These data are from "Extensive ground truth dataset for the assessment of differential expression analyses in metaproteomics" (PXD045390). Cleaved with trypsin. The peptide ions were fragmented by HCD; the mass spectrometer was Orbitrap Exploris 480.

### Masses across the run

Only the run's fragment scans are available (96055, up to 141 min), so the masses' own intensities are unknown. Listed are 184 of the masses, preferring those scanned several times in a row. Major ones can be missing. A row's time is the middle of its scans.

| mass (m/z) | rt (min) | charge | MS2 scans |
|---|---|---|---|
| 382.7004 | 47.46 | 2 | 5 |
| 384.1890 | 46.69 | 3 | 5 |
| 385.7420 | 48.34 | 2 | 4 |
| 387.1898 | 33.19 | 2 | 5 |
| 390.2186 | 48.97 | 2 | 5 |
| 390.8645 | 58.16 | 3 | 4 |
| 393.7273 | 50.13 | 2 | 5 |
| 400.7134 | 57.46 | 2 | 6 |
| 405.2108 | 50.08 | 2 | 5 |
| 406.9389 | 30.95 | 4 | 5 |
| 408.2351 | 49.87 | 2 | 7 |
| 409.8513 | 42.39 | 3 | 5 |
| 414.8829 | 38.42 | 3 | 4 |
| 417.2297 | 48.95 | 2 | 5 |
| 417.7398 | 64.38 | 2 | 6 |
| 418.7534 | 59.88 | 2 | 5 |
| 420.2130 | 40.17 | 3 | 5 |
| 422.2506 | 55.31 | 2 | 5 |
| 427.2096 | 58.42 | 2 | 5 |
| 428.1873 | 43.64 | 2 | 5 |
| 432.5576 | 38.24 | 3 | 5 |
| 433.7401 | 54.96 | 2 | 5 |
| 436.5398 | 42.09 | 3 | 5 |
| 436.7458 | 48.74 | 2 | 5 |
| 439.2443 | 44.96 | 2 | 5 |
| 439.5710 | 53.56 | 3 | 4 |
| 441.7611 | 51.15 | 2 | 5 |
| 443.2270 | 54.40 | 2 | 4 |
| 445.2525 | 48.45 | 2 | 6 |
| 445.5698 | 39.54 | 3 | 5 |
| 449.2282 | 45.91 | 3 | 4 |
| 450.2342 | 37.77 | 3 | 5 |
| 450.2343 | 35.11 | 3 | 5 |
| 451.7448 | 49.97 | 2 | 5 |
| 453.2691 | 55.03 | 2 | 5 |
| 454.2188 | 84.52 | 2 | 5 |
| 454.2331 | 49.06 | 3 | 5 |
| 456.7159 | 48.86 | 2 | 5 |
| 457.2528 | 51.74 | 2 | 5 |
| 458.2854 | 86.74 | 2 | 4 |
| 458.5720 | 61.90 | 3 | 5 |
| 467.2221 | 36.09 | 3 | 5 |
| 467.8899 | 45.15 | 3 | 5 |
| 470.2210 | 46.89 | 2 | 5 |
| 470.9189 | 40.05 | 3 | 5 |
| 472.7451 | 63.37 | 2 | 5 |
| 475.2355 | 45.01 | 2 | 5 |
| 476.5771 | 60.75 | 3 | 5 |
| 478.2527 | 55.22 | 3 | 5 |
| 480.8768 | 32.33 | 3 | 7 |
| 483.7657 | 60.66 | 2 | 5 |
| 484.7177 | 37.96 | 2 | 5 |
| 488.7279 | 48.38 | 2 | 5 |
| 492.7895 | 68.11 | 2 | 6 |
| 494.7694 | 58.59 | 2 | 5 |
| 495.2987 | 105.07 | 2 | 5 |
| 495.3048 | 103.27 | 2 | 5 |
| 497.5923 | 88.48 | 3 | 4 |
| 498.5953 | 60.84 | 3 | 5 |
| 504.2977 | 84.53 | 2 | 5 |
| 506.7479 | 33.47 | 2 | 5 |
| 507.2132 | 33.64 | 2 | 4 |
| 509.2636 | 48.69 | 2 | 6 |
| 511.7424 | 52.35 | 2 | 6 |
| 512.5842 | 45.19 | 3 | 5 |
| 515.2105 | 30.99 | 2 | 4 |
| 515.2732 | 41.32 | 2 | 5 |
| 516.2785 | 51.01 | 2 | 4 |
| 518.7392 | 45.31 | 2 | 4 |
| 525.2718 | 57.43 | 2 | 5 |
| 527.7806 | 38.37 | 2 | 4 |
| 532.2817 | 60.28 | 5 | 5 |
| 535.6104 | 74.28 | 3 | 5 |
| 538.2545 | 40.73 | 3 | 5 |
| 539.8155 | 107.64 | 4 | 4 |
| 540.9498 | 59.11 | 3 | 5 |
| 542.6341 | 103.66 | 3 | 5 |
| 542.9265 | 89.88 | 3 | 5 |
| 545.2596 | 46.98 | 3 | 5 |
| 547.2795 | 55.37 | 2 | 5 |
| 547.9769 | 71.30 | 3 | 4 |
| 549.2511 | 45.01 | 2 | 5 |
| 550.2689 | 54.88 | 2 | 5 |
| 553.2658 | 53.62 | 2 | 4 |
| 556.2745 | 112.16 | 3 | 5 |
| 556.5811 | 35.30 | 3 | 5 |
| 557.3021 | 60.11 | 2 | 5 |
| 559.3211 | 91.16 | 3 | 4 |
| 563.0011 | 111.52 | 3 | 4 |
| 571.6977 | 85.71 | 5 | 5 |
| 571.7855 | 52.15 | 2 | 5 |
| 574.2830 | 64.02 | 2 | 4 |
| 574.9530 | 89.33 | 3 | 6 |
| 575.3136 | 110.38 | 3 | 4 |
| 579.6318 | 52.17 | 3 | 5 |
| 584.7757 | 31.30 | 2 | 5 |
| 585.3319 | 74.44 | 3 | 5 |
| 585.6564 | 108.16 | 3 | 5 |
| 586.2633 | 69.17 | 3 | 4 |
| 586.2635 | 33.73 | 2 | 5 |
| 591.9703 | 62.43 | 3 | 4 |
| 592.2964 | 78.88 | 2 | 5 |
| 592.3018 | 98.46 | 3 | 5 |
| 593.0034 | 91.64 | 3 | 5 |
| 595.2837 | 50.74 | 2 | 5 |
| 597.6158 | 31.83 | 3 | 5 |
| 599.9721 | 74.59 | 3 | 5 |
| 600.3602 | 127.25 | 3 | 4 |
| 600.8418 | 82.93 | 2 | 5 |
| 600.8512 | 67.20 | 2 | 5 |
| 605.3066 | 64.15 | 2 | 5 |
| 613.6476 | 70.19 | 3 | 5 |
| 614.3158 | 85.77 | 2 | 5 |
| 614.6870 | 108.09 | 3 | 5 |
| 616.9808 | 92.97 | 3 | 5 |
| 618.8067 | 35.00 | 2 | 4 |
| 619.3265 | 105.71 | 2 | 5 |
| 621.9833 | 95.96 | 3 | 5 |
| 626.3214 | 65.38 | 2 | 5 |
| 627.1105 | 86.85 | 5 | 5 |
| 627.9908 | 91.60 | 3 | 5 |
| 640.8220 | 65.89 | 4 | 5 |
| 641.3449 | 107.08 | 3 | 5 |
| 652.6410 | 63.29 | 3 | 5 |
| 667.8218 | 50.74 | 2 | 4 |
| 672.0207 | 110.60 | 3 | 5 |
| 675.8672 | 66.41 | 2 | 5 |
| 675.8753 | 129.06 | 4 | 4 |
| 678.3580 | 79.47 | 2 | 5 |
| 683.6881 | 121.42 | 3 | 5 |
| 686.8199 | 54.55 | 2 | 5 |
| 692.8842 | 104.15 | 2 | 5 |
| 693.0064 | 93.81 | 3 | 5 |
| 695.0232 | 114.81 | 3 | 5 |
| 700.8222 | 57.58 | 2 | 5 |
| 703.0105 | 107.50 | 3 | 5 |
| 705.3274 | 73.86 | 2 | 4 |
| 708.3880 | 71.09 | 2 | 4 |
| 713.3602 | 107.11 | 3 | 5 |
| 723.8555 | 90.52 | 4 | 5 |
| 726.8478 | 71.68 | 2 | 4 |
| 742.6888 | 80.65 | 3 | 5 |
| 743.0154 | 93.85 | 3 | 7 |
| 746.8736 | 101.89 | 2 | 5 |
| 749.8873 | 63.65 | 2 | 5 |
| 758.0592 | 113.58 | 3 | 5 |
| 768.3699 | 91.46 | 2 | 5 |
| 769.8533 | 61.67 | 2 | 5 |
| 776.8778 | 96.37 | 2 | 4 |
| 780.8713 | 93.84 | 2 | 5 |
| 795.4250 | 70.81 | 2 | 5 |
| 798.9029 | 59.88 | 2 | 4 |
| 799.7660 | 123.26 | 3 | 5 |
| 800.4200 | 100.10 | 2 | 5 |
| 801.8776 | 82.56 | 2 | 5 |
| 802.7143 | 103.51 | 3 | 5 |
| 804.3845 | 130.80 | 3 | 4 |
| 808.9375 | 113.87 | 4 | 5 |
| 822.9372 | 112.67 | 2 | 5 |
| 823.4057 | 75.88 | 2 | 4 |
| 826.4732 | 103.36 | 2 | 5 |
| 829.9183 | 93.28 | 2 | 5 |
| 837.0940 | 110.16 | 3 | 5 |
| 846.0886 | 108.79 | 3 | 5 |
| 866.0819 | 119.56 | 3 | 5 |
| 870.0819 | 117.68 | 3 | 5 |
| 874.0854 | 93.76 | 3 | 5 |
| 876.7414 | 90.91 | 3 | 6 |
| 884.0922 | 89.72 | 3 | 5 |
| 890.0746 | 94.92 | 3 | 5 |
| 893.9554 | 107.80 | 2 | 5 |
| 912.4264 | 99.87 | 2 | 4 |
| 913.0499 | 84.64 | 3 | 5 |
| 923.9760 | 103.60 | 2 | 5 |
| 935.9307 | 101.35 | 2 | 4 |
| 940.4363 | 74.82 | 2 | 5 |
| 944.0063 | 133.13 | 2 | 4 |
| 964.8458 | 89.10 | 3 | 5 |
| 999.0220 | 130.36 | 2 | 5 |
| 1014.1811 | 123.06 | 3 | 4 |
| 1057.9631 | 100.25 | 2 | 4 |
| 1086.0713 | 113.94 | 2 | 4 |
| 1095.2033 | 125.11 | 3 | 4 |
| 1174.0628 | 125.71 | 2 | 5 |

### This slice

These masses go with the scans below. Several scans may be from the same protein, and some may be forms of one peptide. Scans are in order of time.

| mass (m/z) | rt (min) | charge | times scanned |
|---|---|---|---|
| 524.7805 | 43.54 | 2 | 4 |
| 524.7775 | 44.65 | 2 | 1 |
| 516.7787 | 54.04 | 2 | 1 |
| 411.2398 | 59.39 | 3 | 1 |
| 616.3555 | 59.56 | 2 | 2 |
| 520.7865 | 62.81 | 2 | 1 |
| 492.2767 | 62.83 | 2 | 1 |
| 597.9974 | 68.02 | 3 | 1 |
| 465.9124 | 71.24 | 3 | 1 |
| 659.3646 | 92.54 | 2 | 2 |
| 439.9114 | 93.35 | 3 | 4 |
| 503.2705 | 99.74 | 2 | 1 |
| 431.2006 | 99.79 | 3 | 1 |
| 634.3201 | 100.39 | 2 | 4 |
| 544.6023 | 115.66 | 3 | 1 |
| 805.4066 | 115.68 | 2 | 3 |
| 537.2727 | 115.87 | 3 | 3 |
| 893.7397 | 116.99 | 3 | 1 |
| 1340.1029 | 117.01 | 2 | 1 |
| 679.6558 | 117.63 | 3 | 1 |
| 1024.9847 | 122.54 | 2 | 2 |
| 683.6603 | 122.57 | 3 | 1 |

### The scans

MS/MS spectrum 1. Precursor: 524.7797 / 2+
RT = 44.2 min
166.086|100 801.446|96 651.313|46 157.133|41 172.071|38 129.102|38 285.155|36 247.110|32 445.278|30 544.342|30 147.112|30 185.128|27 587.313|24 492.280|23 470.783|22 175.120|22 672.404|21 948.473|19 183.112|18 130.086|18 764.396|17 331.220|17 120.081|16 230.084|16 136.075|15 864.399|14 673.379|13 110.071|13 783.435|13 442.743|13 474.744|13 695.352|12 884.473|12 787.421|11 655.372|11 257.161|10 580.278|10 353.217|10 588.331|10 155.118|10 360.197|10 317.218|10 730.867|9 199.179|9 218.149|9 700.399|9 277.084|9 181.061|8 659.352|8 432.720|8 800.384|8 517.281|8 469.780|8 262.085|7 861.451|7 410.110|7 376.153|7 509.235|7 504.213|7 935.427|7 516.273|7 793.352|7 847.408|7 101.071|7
Possible identities:
1. GNLIAASQM(ox)K (good, 90%)
What each peak is: 651.31 y6, 172.07 b2, 129.10 y1-H2O, 285.16 b3, 147.11 y1, 587.31 y6-CH4SO, 130.09 y1-NH3, 764.40 y7, 257.16 a3, 580.28 y5, 700.40 y7-CH4SO, 509.24 y4, 516.27 y5-CH4SO, 101.07 immonium Q
Probable second peptide in the scan: VM(ox)EQVGAGIK [z=2] - 247.11 b2, 317.22 y3, 376.15 b3, 445.28 y5, 504.21 b4, 544.34 y6, 672.40 y7, 801.45 y8

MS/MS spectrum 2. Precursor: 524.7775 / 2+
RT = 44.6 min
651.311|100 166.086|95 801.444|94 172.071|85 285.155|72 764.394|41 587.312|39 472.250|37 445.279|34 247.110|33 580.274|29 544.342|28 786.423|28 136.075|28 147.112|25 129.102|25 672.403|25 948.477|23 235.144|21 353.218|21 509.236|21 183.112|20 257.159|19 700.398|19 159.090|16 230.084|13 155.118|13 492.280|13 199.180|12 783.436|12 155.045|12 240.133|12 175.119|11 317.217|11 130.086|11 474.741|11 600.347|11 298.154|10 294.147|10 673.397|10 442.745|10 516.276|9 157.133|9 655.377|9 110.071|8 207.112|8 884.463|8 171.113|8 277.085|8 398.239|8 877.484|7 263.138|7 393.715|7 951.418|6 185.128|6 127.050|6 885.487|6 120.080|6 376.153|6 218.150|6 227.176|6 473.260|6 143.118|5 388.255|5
The same precursor as scan 1 and at about the same time. Recurring here: that scan's b2, b3, y1, y4, y5, y6 and y7.
Possible identities:
1. GNLIAASQM(ox)K (firm, 99%)
What each peak is: 651.31 y6, 172.07 b2, 285.16 b3, 764.39 y7, 587.31 y6-CH4SO, 580.27 y5, 147.11 y1, 129.10 y1-H2O, 509.24 y4, 257.16 a3, 700.40 y7-CH4SO, 155.05 b2-NH3, 130.09 y1-NH3, 294.15 y2, 516.28 y5-CH4SO, 398.24 b4, 877.48 y8
Probable second peptide in the scan: VM(ox)EQVGAGIK [z=2] - 247.11 b2, 317.22 y3, 376.15 b3, 388.26 y4, 445.28 y5, 544.34 y6, 672.40 y7, 801.44 y8, 948.48 y9

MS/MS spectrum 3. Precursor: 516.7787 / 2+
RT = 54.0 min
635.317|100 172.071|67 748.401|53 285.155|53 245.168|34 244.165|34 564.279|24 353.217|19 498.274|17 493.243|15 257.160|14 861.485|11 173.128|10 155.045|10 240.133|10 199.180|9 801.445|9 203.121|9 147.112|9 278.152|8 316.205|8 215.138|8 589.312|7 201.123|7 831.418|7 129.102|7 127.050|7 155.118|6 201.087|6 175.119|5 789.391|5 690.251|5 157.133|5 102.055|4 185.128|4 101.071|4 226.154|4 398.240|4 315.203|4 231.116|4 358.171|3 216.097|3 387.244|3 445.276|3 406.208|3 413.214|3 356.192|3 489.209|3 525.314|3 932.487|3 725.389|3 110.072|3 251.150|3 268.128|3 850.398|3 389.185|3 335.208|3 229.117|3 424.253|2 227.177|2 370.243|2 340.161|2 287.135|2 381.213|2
Relative to scan 2, the neutral mass is about 16.00 Da lighter. Recurring here: that scan's b2, b3, b4 and y1. Moved by the same mass: that scan's y2 to 278.15, y4 to 493.24, y5 to 564.28, y6 to 635.32, y7 to 748.40.
Possible identities:
1. GNLIAASQMK (firm, 99%)
What each peak is: 635.32 y6, 172.07 b2, 748.40 y7, 285.16 b3, 564.28 y5, 493.24 y4, 257.16 a3, 861.49 y8, 155.05 b2-NH3, 199.18 internal-LI-CO, 147.11 y1, 278.15 y2, 129.10 y1-H2O, 157.13 internal-IA-CO, 185.13 internal-IA, 101.07 immonium Q, 398.24 b4, 358.17 internal-AASQ, 216.10 internal-SQ, 406.21 y3, 268.13 b3-NH3, 389.19 y3-NH3, 227.18 internal-LI, 370.24 a4, 287.14 internal-ASQ, 381.21 b4-NH3

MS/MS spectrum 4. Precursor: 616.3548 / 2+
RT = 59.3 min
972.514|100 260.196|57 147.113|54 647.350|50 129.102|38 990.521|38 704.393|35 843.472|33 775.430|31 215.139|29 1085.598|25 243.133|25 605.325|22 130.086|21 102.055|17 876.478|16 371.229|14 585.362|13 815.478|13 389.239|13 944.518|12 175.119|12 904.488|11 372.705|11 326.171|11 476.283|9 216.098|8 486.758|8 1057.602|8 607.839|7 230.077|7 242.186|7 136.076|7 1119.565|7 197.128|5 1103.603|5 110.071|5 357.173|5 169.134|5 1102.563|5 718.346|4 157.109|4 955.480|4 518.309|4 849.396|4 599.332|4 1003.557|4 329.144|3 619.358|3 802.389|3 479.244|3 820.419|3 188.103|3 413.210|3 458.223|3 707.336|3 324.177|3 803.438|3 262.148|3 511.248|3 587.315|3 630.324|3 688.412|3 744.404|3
Possible identities:
1. RVVYEPVELK (firm, 99%)
What each peak is: 972.51 b8, 260.20 y2, 147.11 y1, 647.35 b5, 129.10 y1-H2O, 843.47 b7, 1085.60 b9, 130.09 y1-NH3, 102.06 immonium E, 371.23 y3-H2O, 585.36 y5, 815.48 a7, 389.24 y3, 944.52 a8, 372.71 b6^2, 326.17 internal-EPV, 486.76 b8^2, 1057.60 y9-H2O, 607.84 parent-NH3^2, 242.19 y2-H2O, 136.08 immonium Y, 197.13 internal-PV, 169.13 internal-PV-CO, 955.48 b8-NH3, 518.31 b4, 619.36 a5, 324.18 b5^2, 630.32 b5-NH3, 744.40 b6
Probable second peptide in the scan: LENTAVETLSR [z=2] - 175.12 y1, 243.13 b2, 262.15 y2, 458.22 b4, 476.28 y4, 605.33 y5, 704.39 y6, 775.43 y7, 876.48 y8, 990.52 y9, 1119.57 y10

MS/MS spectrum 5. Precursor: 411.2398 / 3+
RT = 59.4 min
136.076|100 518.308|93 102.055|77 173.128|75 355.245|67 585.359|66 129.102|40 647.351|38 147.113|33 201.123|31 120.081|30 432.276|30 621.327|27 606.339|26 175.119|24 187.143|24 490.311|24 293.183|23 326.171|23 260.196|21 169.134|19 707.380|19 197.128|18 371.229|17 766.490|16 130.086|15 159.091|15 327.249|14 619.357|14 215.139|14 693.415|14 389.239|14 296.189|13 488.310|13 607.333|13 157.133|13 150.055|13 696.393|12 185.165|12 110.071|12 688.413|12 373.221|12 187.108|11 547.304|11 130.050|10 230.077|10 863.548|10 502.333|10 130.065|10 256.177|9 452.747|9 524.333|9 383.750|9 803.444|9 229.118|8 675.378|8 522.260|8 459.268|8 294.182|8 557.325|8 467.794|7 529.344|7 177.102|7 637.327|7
The same neutral mass as scan 4, at another charge and at about the same time. Recurring here: scan 4's b4, b5, y1, y2, y3 and y5.
Possible identities:
1. RVVYEPVELK (firm, 99%)
What each peak is: 136.08 immonium Y, 518.31 b4, 102.06 immonium E, 355.25 b3, 585.36 y5, 129.10 y1-H2O, 647.35 b5, 147.11 y1, 201.12 internal-VE-CO, 120.08 b2-NH3^2, 490.31 a4, 293.18 y5^2, 326.17 internal-EPV, 260.20 y2, 169.13 internal-PV-CO, 197.13 internal-PV, 371.23 y3-H2O, 130.09 y1-NH3, 327.25 a3, 619.36 a5, 389.24 y3, 488.31 y4, 696.39 y6-H2O, 256.18 b2, 229.12 internal-VE

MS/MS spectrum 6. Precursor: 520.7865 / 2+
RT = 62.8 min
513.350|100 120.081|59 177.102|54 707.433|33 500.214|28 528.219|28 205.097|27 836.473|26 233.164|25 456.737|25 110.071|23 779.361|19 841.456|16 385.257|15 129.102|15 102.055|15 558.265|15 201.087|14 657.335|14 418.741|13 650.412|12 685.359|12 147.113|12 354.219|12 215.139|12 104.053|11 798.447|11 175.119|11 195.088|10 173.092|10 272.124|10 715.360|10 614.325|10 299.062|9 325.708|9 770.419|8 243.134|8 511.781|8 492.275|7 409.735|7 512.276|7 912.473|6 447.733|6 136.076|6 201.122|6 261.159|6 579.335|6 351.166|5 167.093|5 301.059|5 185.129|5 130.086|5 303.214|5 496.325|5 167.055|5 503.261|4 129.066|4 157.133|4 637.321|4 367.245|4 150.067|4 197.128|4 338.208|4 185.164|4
Possible identities:
1. GFEGHPLRK (firm, 99%)
What each peak is: 513.35 y4, 120.08 immonium F, 177.10 a2, 707.43 y6, 528.22 b5, 205.10 b2, 836.47 y7, 110.07 immonium H, 129.10 y1-H2O, 102.06 immonium E, 418.74 y7^2, 650.41 y5, 147.11 y1, 354.22 y6^2, 195.09 internal-GH, 325.71 y5^2, 511.78 parent-H2O^2, 492.28 y8^2, 409.74 y7-H2O^2, 512.28 parent-NH3^2, 447.73 b8^2, 167.09 internal-GH-CO, 130.09 y1-NH3, 303.21 y2, 496.33 y4-NH3, 367.25 internal-PLR

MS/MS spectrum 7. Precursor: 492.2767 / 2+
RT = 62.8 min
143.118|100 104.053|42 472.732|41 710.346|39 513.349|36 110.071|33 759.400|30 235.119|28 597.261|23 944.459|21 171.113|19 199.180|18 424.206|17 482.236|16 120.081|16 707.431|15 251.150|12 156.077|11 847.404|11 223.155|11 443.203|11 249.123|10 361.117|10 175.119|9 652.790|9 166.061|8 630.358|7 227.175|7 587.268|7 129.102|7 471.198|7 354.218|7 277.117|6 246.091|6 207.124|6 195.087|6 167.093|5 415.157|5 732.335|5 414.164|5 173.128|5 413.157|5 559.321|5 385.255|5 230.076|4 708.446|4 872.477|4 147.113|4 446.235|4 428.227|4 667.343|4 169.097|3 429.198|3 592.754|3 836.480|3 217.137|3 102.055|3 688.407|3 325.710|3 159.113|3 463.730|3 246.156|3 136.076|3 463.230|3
Compared with scan 6, the neutral mass is about 57.02 Da lighter. The peaks in common include that scan's y1, y4, y5^2, y6, y6^2 and y7. Moved by the same mass: scan 6's b5 to 471.20 (b4 here).
Possible identities:
1. FEGHPLRK (fair, 80%)
What each peak is: 513.35 y4, 110.07 immonium H, 120.08 immonium F, 707.43 y6, 443.20 a4, 249.12 a2, 129.10 y1-H2O, 471.20 b4, 354.22 y6^2, 277.12 b2, 147.11 y1, 836.48 y7, 102.06 immonium E, 325.71 y5^2

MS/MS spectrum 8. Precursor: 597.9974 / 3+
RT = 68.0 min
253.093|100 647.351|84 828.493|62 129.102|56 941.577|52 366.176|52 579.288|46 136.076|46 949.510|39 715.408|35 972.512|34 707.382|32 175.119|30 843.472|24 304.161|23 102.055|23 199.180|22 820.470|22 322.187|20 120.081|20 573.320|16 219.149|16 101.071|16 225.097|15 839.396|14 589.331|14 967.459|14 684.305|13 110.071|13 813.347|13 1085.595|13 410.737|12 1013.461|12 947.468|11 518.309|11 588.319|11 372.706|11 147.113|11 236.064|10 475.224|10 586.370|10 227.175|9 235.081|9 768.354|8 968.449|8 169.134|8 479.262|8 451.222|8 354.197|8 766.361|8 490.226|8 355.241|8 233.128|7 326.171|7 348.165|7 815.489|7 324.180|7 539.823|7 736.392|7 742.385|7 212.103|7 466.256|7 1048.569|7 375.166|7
Relative to scan 5, this peptide measures about 560.27 Da heavier. The peaks in common include that scan's b3, b4 and b5. Shifted by that mass, divided by the ion's charge: scan 5's y1 to 707.38 (y5 here), y2 to 820.47 (y6 here), y3 to 949.51 (y7 here), y4 to 1048.57 (y8 here), y5^2 to 573.32 (y9^2 here).
Possible identities:
1. RVVYEPVELKQEFR (firm, 99%)
What each peak is: 647.35 b5, 579.29 y4, 136.08 immonium Y, 949.51 y7, 972.51 b8, 707.38 y5, 175.12 y1, 843.47 b7, 102.06 immonium E, 820.47 y6, 322.19 y2, 120.08 b2-NH3^2, 573.32 y9^2, 101.07 immonium Q, 1085.60 b9, 410.74 y6^2, 518.31 b4, 372.71 b6^2, 354.20 y5^2, 355.24 b3, 326.17 internal-EPV, 324.18 b5^2, 466.26 y7-H2O^2, 1048.57 y8
Probable second peptide in the scan: YPNYQITVEGHADER [z=3] - 304.16 y2, 375.17 b3, 490.23 y4, 684.31 y6, 813.35 y7, 1013.46 y9

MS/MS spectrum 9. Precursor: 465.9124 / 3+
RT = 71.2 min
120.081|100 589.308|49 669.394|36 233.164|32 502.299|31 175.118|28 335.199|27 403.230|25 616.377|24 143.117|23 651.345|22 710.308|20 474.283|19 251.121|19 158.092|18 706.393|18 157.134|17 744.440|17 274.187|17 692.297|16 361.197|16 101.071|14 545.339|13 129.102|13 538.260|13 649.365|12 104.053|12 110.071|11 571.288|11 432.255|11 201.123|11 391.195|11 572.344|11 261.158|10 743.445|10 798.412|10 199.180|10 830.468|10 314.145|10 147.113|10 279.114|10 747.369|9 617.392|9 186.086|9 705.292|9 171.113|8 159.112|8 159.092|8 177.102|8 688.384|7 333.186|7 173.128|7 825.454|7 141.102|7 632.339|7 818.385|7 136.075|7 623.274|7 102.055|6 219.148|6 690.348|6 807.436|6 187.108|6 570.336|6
Possible identities:
1. KDFPTTGFVEVR (firm, 99%)
What each peak is: 120.08 immonium F, 589.31 b5, 502.30 y4, 175.12 y1, 403.23 y3, 158.09 y1-NH3, 706.39 y6, 274.19 y2, 649.37 y5, 571.29 b5-H2O, 391.20 b3, 747.37 b7, 688.38 y6-H2O, 632.34 y5-NH3, 102.06 immonium E, 690.35 b6, 807.44 y7

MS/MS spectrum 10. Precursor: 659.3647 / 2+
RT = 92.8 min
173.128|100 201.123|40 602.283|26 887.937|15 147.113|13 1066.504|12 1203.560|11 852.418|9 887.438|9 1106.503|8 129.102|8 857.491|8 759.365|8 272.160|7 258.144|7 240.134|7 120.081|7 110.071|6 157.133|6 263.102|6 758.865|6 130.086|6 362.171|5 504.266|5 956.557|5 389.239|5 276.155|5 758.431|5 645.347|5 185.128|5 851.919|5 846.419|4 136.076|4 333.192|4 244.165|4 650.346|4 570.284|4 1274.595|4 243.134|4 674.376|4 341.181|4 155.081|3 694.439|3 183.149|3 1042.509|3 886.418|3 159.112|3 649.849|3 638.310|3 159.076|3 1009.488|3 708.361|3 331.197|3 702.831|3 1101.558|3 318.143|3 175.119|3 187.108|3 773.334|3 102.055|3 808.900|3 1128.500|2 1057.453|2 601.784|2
Possible identities:
1. FDVVYHLLSPK (firm, 99%)
What each peak is: 147.11 y1, 129.10 y1-H2O, 857.49 y7, 120.08 immonium F, 110.07 immonium H, 263.10 b2, 130.09 y1-NH3, 362.17 b3, 956.56 y8, 136.08 immonium Y, 244.17 y2, 331.20 y3
Probable second peptide in the scan: SLASVIEAHGYGDAVDLEK [z=3] - 201.12 b2, 272.16 b3, 276.16 y2, 389.24 y3, 504.27 y4, 674.38 y6, 846.42 y8, 1009.49 y9, 1066.50 y10, 1203.56 y11, 1274.60 y12

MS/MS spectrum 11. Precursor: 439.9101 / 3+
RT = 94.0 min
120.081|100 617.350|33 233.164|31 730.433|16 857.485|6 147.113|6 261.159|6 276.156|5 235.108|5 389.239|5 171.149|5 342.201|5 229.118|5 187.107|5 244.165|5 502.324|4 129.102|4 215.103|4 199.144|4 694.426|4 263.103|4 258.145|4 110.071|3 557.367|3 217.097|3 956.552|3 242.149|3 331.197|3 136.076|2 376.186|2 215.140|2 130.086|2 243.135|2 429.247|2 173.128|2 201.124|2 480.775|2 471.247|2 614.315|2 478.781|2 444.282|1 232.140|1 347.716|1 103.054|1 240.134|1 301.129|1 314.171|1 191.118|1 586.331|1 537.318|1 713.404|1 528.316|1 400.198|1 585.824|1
The same neutral mass as scan 10, at another charge. The peaks in common include scan 10's b2, y1, y2, y3, y7 and y8.
Possible identities:
1. FDVVYHLLSPK (firm, 99%)
What each peak is: 120.08 immonium F, 857.49 y7, 147.11 y1, 235.11 a2, 171.15 internal-VV-CO, 187.11 internal-DV-CO, 244.17 y2, 129.10 y1-H2O, 215.10 internal-DV, 199.14 internal-VV, 694.43 y6, 263.10 b2, 110.07 immonium H, 557.37 y5, 956.55 y8, 331.20 y3, 136.08 immonium Y, 130.09 y1-NH3, 429.25 y7^2, 173.13 internal-LS-CO, 201.12 internal-LS, 478.78 y8^2, 444.28 y4, 347.72 y6^2, 301.13 internal-YH, 314.17 y3-NH3, 586.33 y10^2 M+1, 528.32 y9^2, 400.20 internal-VYH, 585.82 y10^2
Probable second peptide in the scan: FLDLLEK [z=2] - 261.16 b2, 276.16 y2, 376.19 b3, 389.24 y3, 502.32 y4, 617.35 y5, 730.43 y6

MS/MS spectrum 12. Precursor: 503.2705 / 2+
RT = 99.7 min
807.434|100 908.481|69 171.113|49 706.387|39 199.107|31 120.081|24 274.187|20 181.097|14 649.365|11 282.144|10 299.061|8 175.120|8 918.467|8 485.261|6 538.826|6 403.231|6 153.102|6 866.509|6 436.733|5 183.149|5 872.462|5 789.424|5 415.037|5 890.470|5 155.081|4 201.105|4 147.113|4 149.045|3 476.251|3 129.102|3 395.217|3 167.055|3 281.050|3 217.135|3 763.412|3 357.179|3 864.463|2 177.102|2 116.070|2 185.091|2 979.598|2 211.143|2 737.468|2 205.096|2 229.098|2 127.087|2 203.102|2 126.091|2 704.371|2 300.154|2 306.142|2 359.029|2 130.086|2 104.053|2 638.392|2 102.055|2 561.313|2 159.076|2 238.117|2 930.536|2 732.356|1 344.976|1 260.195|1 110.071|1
Against scan 9, this peptide measures about 390.19 Da lighter. The peaks in common include scan 9's y1, y2, y3, y5, y6 and y7. Moved by the same mass: that scan's b6 to 300.15 (b3 here), b7 to 357.18 (b4 here).
Possible identities:
1. PTTGFVEVR (firm, 99%)
What each peak is: 807.43 y7, 908.48 y8, 171.11 a2, 706.39 y6, 199.11 b2, 120.08 immonium F, 274.19 y2, 181.10 b2-H2O, 649.37 y5, 282.14 b3-H2O, 175.12 y1, 403.23 y3, 789.42 y7-H2O, 890.47 y8-H2O, 395.22 y7-H2O^2, 357.18 b4, 177.10 internal-GF-CO, 185.09 internal-TT-H2O, 205.10 internal-GF, 203.10 internal-TT, 300.15 b3, 306.14 internal-TGF, 102.06 immonium E, 159.08 internal-TG, 732.36 b7

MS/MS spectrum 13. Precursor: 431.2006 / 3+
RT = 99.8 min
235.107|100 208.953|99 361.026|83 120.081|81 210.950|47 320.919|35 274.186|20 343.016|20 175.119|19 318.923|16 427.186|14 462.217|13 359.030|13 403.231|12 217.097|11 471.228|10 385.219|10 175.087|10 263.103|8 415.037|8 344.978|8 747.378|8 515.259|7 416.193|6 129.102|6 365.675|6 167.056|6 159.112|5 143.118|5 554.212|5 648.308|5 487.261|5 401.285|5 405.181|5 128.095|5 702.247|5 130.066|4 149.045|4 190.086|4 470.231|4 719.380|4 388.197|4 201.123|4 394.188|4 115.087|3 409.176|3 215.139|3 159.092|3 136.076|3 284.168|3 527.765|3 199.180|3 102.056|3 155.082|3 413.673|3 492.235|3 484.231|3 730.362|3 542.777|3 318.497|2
Possible identities:
1. DFPTTGFVEVR with an aluminium ion in place of three protons (+23.958 Da) (unlocalised) (tentative, 60%)
What each peak is: 235.11 a2, 120.08 immonium F, 274.19 y2, 175.12 y1, 427.19 y3, 263.10 b2, 515.26 y9^2, 416.19 y7^2, 365.68 y6^2, 409.18 y3-H2O

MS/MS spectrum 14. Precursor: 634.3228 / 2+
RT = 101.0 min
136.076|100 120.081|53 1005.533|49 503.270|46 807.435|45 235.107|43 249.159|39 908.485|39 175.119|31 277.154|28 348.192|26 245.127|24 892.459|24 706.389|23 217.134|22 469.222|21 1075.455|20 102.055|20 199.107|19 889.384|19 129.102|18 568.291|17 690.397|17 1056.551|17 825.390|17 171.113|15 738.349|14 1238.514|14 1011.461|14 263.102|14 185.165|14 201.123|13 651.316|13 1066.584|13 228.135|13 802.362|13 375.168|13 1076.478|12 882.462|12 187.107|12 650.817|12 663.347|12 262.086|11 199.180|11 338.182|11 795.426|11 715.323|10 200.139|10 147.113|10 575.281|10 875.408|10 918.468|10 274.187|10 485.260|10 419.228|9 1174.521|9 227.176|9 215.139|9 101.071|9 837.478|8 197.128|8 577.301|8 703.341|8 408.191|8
Compared with scan 9, this peptide measures about 128.08 Da lighter. The peaks in common include that scan's y1, y2, y6 and y7.
Possible identities:
1. DFPTTGFVEVR (firm, 99%)
What each peak is: 120.08 immonium F, 1005.53 y9, 503.27 y9^2, 807.44 y7, 235.11 a2, 908.49 y8, 175.12 y1, 706.39 y6, 102.06 immonium E, 568.29 y10-NH3^2, 263.10 b2, 274.19 y2
Probable second peptide in the scan: LYAAPFYGESSM(ox)VMYR [z=3] - 277.15 b2, 338.18 y2, 348.19 b3, 419.23 b4, 469.22 y3, 663.35 b6, 715.32 y5, 802.36 y6, 889.38 y7, 1075.46 y9, 1238.51 y10

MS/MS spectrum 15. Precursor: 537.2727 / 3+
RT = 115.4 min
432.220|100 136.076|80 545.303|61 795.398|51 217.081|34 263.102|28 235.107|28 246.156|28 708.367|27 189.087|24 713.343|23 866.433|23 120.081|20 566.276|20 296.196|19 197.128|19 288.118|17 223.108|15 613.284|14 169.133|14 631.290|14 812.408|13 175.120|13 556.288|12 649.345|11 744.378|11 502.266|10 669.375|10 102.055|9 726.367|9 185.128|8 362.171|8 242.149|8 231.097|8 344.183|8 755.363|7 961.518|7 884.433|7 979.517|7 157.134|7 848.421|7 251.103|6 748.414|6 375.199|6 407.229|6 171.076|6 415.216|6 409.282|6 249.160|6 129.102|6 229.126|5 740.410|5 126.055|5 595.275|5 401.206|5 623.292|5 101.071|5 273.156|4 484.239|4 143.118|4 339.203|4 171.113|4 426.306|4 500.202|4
Possible identities:
1. SEALTELASYLGEAR (firm, 99%)
What each peak is: 432.22 y4, 136.08 immonium Y, 545.30 y5, 795.40 y7, 217.08 b2, 246.16 y2, 708.37 y6, 189.09 a2, 866.43 y8, 288.12 b3, 223.11 internal-SY-CO, 613.28 b6-H2O, 631.29 b6, 175.12 y1, 744.38 b7, 102.06 immonium E, 726.37 b7-H2O, 185.13 internal-AL, 231.10 internal-TE, 344.18 internal-LTE, 961.52 y9-H2O, 884.43 b9-H2O, 979.52 y9, 157.13 internal-AL-CO, 848.42 y8-H2O, 251.10 internal-SY, 375.20 y3, 415.22 internal-EALT, 229.13 y2-NH3, 401.21 b4, 273.16 y5^2, 484.24 b5-H2O, 143.12 internal-LG-CO, 171.11 internal-LG
Probable second peptide in the scan: DFVFPM(ox)FR [z=2] - 263.10 b2, 362.17 b3, 566.28 y4, 713.34 y5, 812.41 y6

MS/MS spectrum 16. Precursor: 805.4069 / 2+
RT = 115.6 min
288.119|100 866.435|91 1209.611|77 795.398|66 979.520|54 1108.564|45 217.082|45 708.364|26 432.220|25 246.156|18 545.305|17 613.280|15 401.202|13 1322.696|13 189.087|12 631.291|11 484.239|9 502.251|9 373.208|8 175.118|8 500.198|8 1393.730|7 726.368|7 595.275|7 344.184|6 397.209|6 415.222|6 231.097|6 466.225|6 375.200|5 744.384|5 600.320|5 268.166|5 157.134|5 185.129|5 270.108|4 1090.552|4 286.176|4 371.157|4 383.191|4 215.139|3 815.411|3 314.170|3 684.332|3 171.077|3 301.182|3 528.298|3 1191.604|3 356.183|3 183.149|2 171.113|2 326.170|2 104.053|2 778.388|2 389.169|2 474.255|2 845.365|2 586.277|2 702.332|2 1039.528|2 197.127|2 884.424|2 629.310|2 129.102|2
The same neutral mass as scan 15, in a different charge state and at about the same time. The peaks in common include that scan's y2, y3, y4, y5, y6, y7, y8 and y9.
Possible identities:
1. SEALTELASYLGEAR (firm, 99%)
What each peak is: 288.12 b3, 866.44 y8, 1209.61 y11, 795.40 y7, 979.52 y9, 1108.56 y10, 217.08 b2, 708.36 y6, 432.22 y4, 246.16 y2, 545.31 y5, 613.28 b6-H2O, 401.20 b4, 1322.70 y12, 189.09 a2, 631.29 b6, 484.24 b5-H2O, 502.25 b5, 373.21 a4, 175.12 y1, 1393.73 y13, 726.37 b7-H2O, 344.18 internal-LTE, 415.22 internal-EALT, 231.10 internal-TE, 375.20 y3, 744.38 b7, 268.17 internal-ALT-H2O, 157.13 internal-AL-CO, 185.13 internal-AL, 270.11 b3-H2O, 1090.55 y10-H2O, 286.18 internal-ALT, 383.19 b4-H2O, 215.14 internal-LT, 815.41 b8, 314.17 internal-EAL, 1191.60 y11-H2O, 171.11 internal-LG, 326.17 internal-LTE-H2O, 474.26 a5, 197.13 internal-LT-H2O

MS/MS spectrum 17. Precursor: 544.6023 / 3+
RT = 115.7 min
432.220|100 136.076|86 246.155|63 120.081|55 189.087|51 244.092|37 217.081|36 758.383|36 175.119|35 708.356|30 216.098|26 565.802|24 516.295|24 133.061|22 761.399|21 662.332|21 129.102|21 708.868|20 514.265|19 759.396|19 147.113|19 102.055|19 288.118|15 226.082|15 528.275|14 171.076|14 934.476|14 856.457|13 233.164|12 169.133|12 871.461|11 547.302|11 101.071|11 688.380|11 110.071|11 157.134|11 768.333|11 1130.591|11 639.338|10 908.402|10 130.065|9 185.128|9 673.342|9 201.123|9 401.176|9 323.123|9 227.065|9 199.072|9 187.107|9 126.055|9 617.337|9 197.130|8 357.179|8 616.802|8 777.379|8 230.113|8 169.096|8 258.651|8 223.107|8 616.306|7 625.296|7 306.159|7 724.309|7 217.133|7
Against scan 16, the neutral mass is about 21.99 Da heavier. Recurring here: that scan's b2, b3, y1, y2 and y4.
Possible identities:
1. SEALTELASYLGEAR and a sodium ion in place of a proton (+21.982 Da), position not fixed by the fragments (good, 90%)
What each peak is: 432.22 y4, 136.08 immonium Y, 246.16 y2, 189.09 a2, 217.08 b2, 175.12 y1, 102.06 immonium E, 288.12 b3, 528.28 y5-NH3, 199.07 b2-H2O, 777.38 y7-H2O

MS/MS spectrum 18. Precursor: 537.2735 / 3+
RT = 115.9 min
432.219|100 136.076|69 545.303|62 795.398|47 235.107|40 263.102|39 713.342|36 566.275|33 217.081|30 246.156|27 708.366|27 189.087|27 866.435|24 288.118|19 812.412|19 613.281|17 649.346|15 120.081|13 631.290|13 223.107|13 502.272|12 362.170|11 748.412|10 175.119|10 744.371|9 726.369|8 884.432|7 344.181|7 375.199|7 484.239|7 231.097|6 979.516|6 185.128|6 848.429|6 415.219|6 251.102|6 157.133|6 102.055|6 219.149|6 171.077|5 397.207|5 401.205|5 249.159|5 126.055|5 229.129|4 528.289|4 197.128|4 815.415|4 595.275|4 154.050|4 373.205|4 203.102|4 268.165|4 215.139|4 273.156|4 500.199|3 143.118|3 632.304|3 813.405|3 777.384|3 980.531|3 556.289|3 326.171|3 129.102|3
Same neutral mass as scan 16, in a different charge state and at about the same time. Shared peaks include that scan's y2, y3, y4, y5, y6, y7, y8 and y9.
Possible identities:
1. SEALTELASYLGEAR (firm, 99%)
What each peak is: 432.22 y4, 136.08 immonium Y, 545.30 y5, 795.40 y7, 217.08 b2, 246.16 y2, 708.37 y6, 189.09 a2, 866.44 y8, 288.12 b3, 613.28 b6-H2O, 631.29 b6, 223.11 internal-SY-CO, 175.12 y1, 744.37 b7, 726.37 b7-H2O, 884.43 b9-H2O, 344.18 internal-LTE, 375.20 y3, 484.24 b5-H2O, 231.10 internal-TE, 979.52 y9, 185.13 internal-AL, 848.43 y8-H2O, 415.22 internal-EALT, 251.10 internal-SY, 157.13 internal-AL-CO, 102.06 immonium E, 401.21 b4, 229.13 y2-NH3, 197.13 internal-LT-H2O, 815.42 b8, 373.21 a4, 203.10 internal-TE-CO, 215.14 internal-LT, 273.16 y5^2, 777.38 y7-H2O, 326.17 internal-LTE-H2O
Probable second peptide in the scan: DFVFPM(ox)FR [z=2] - 263.10 b2, 362.17 b3, 566.28 y4, 713.34 y5, 812.41 y6

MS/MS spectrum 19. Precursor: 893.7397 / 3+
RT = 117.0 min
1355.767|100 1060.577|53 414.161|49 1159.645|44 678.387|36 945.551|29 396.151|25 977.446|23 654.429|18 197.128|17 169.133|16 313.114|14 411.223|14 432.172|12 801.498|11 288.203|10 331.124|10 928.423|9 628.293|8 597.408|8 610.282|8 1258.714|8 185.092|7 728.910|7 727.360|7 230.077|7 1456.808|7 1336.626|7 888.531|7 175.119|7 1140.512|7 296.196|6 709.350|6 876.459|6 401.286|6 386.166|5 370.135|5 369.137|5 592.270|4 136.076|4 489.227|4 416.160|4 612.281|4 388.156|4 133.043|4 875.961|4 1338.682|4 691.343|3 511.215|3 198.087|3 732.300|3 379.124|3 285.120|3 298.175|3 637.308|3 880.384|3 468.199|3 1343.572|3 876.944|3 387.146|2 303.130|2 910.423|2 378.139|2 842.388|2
Possible identities:
1. VATDEDTPVPSAC(cam)PVYPGADWFER (good, 90%)
What each peak is: 977.45 y8, 928.42 b9, 1336.63 y11, 175.12 y1, 1140.51 y9, 136.08 immonium Y, 489.23 y8^2, 133.04 immonium C(cam), 732.30 b7, 637.31 y4, 880.38 y7, 1343.57 b13, 910.42 b9-H2O
Probable second peptide in the scan: DGGTTPVVDGSFGPVILR [z=2] - 230.08 b3, 288.20 y2, 331.12 b4, 401.29 y3, 432.17 b5, 597.41 y5, 628.29 b7, 654.43 y6, 727.36 b8, 801.50 y7, 842.39 b9, 888.53 y8, 945.55 y9, 1060.58 y10, 1159.65 y11, 1258.71 y12, 1355.77 y13, 1456.81 y14

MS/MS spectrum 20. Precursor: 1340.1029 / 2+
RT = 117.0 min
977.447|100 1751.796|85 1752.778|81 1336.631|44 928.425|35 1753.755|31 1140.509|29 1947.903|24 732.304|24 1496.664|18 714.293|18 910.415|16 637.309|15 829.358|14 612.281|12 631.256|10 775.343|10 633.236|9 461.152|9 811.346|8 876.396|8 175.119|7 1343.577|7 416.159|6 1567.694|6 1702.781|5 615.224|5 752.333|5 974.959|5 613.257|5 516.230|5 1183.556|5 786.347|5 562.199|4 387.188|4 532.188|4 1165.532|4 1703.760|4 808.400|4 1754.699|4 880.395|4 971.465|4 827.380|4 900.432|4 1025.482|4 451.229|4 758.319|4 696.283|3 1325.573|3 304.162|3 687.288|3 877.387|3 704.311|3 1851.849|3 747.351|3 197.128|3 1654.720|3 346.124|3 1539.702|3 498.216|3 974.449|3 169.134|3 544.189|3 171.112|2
The same neutral mass as scan 19, in a different charge state and at about the same time. The peaks in common include scan 19's b9, b13, y1, y4, y7, y8, y9 and y11.
Possible identities:
1. VATDEDTPVPSAC(cam)PVYPGADWFER (firm, 99%)
What each peak is: 977.45 y8, 1751.80 y15, 1336.63 y11, 928.43 b9, 1140.51 y9, 1947.90 y17, 732.30 b7, 1496.66 y12, 714.29 b7-H2O, 910.42 b9-H2O, 637.31 y4, 829.36 b8, 612.28 internal-PVPSAC(cam), 631.26 b6, 775.34 y13-H2O^2, 461.15 internal-TDED, 811.35 b8-H2O, 876.40 y15^2, 175.12 y1, 1343.58 b13, 416.16 internal-PSAC(cam), 1567.69 y13, 752.33 y5, 974.96 y17^2 M+1, 516.23 b5, 1183.56 b12, 387.19 b4, 1165.53 b12-H2O, 880.40 y7, 900.43 a9, 1025.48 b10, 451.23 y3, 1325.57 b13-H2O, 304.16 y2, 704.31 a7, 197.13 internal-PV, 1654.72 y14, 346.12 internal-TDE, 1539.70 b15, 498.22 b5-H2O, 974.45 y17^2, 169.13 internal-PV-CO, 171.11 b2

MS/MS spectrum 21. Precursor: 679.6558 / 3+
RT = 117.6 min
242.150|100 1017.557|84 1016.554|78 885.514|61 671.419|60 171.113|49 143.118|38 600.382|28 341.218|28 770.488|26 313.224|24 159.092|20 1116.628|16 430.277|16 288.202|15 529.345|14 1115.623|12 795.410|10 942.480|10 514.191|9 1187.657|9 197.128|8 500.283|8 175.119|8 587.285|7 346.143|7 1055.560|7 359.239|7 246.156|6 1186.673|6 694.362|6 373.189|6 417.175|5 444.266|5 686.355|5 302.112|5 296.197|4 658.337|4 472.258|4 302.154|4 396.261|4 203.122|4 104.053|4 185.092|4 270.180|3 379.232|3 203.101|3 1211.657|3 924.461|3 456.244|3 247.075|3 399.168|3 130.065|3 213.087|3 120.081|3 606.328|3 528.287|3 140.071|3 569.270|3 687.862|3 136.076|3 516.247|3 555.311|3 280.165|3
Possible identities:
1. ETWDMYGVLFTGHPDLR (good, 90%)
What each peak is: 159.09 immonium W, 288.20 y2, 795.41 y7, 942.48 y8, 514.19 b4-H2O, 500.28 y4, 175.12 y1, 1055.56 y9, 694.36 y6, 417.18 b3, 104.05 immonium M, 203.10 a2, 1211.66 y11, 924.46 y8-H2O, 399.17 b3-H2O, 213.09 b2-H2O, 120.08 immonium F, 606.33 y11^2, 528.29 y9^2, 687.86 y12^2, 136.08 immonium Y
Probable second peptide in the scan: GLAVMDVAAVALAR [z=2] - 171.11 b2, 242.15 b3, 246.16 y2, 341.22 b4, 359.24 y3, 430.28 y4, 472.26 b5, 529.35 y5, 587.29 b6, 600.38 y6, 671.42 y7, 686.36 b7, 770.49 y8, 885.51 y9, 1016.55 y10, 1115.62 y11

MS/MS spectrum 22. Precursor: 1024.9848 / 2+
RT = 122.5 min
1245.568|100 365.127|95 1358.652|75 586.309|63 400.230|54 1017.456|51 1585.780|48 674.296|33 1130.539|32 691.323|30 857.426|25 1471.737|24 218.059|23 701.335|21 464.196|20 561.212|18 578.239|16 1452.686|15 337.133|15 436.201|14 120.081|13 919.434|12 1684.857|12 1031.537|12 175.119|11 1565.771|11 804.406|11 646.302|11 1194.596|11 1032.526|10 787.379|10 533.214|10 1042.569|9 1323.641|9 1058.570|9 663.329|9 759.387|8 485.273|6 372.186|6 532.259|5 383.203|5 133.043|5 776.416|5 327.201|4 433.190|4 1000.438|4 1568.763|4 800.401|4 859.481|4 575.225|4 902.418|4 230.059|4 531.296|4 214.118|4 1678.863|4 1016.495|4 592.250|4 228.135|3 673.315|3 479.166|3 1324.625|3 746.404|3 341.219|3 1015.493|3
Possible identities:
1. C(cam)GFVNLIDIC(cam)GVDWPQR (firm, 99%)
What each peak is: 1245.57 y10, 365.13 b3, 1358.65 y11, 586.31 y4, 400.23 y3, 1017.46 y8, 1585.78 y13, 674.30 b6-NH3, 1130.54 y9, 691.32 b6, 857.43 y7, 1471.74 y12, 218.06 b2, 701.34 y5, 464.20 b4, 561.21 b5-NH3, 578.24 b5, 337.13 a3, 436.20 a4, 120.08 immonium F, 919.43 b8, 1684.86 y14, 175.12 y1, 804.41 b7, 1032.53 b9, 787.38 b7-NH3, 663.33 a6, 383.20 y3-NH3, 133.04 a1, 776.42 a7, 327.20 internal-VNL, 1000.44 y8-NH3, 1568.76 y13-NH3, 800.40 y6, 214.12 internal-VN, 1016.50 b9-NH3 M+1, 228.14 internal-NL, 673.32 b6-H2O, 341.22 internal-NLI, 1015.49 b9-NH3

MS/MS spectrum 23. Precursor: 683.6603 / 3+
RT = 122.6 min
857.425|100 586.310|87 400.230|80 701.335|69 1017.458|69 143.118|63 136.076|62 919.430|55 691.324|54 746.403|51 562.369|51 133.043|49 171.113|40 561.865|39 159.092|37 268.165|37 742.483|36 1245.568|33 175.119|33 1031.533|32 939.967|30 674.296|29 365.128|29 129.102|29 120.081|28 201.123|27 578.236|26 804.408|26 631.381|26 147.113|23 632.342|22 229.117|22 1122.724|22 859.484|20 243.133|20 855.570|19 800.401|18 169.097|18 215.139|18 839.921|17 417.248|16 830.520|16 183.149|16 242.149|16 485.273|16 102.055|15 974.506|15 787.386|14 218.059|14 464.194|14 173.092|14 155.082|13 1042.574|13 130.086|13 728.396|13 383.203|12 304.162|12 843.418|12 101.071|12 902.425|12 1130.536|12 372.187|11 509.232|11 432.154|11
Same neutral mass as scan 22, in a different charge state and at about the same time. The peaks in common include scan 22's y3, y4, y5, y6, y7, y8, y9 and y10.
Possible identities:
1. C(cam)GFVNLIDIC(cam)GVDWPQR (firm, 99%)
What each peak is: 857.43 y7, 586.31 y4, 400.23 y3, 701.34 y5, 1017.46 y8, 919.43 b8, 691.32 b6, 133.04 a1, 159.09 immonium W, 1245.57 y10, 175.12 y1, 674.30 b6-NH3, 365.13 b3, 120.08 immonium F, 201.12 internal-ID-CO, 578.24 b5, 804.41 b7, 229.12 internal-ID, 800.40 y6, 787.39 b7-NH3, 218.06 b2, 464.19 b4, 383.20 y3-NH3, 101.07 immonium Q, 1130.54 y9, 509.23 y8^2, 432.15 internal-C(cam)GVD
Probable second peptide in the scan: TAAQLLEEYGDLDTLLER [z=3] - 173.09 b2, 304.16 y2, 372.19 b4, 417.25 y3, 485.27 b5, 746.40 y6, 859.48 y7, 1031.53 y9

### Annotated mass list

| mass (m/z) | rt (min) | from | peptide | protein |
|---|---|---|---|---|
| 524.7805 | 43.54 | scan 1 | GNLIAASQM(ox)K | nuoC |
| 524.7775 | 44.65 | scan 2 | GNLIAASQM(ox)K | nuoC |
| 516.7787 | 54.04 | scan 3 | GNLIAASQMK | nuoC |
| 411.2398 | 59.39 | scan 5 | RVVYEPVELK | nuoC |
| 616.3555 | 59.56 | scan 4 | RVVYEPVELK | nuoC |
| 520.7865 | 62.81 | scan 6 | GFEGHPLRK | nuoC |
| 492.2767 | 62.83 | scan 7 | FEGHPLRK (uncertain) | nuoC, if the peptide is right |
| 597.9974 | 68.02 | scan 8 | RVVYEPVELKQEFR | nuoC |
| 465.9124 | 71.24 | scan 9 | KDFPTTGFVEVR | nuoC |
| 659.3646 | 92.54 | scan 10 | FDVVYHLLSPK | nuoC |
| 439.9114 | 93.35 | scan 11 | FDVVYHLLSPK | nuoC |
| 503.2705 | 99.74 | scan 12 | PTTGFVEVR | nuoC |
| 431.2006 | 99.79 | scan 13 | DFPTTGFVEVR with an aluminium ion in place of three protons (+23.958 Da); the site is not settled (uncertain) | nuoC, if the peptide is right |
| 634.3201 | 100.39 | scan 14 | DFPTTGFVEVR | nuoC |
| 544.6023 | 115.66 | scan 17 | SEALTELASYLGEAR with a sodium ion in place of a proton (+21.982 Da); the site is not settled | nuoC |
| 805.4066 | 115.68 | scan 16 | SEALTELASYLGEAR | nuoC |
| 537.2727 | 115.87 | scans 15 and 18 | SEALTELASYLGEAR | nuoC |
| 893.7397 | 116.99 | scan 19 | VATDEDTPVPSAC(cam)PVYPGADWFER | nuoC |
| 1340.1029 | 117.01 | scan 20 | VATDEDTPVPSAC(cam)PVYPGADWFER | nuoC |
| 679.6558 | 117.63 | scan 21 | ETWDMYGVLFTGHPDLR | nuoC |
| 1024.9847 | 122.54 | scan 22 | C(cam)GFVNLIDIC(cam)GVDWPQR | nuoC |
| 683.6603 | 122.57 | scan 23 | C(cam)GFVNLIDIC(cam)GVDWPQR | nuoC |

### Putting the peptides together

- Scans 1, 2, 3, 4, 5, 6, 8, 9, 10, 11, 12, 14, 15, 16, 17, 18, 19, 20, 21, 22 and 23: 12 peptides of NADH-quinone oxidoreductase subunit C (nuoC, Q1MIL3, Rhizobium johnstonii). These scans cover residues 2-26, 52-68, 72-82, 91-131, 138-157 and 164-177 of its 200 residues. Scans 7 and 13 may belong here too.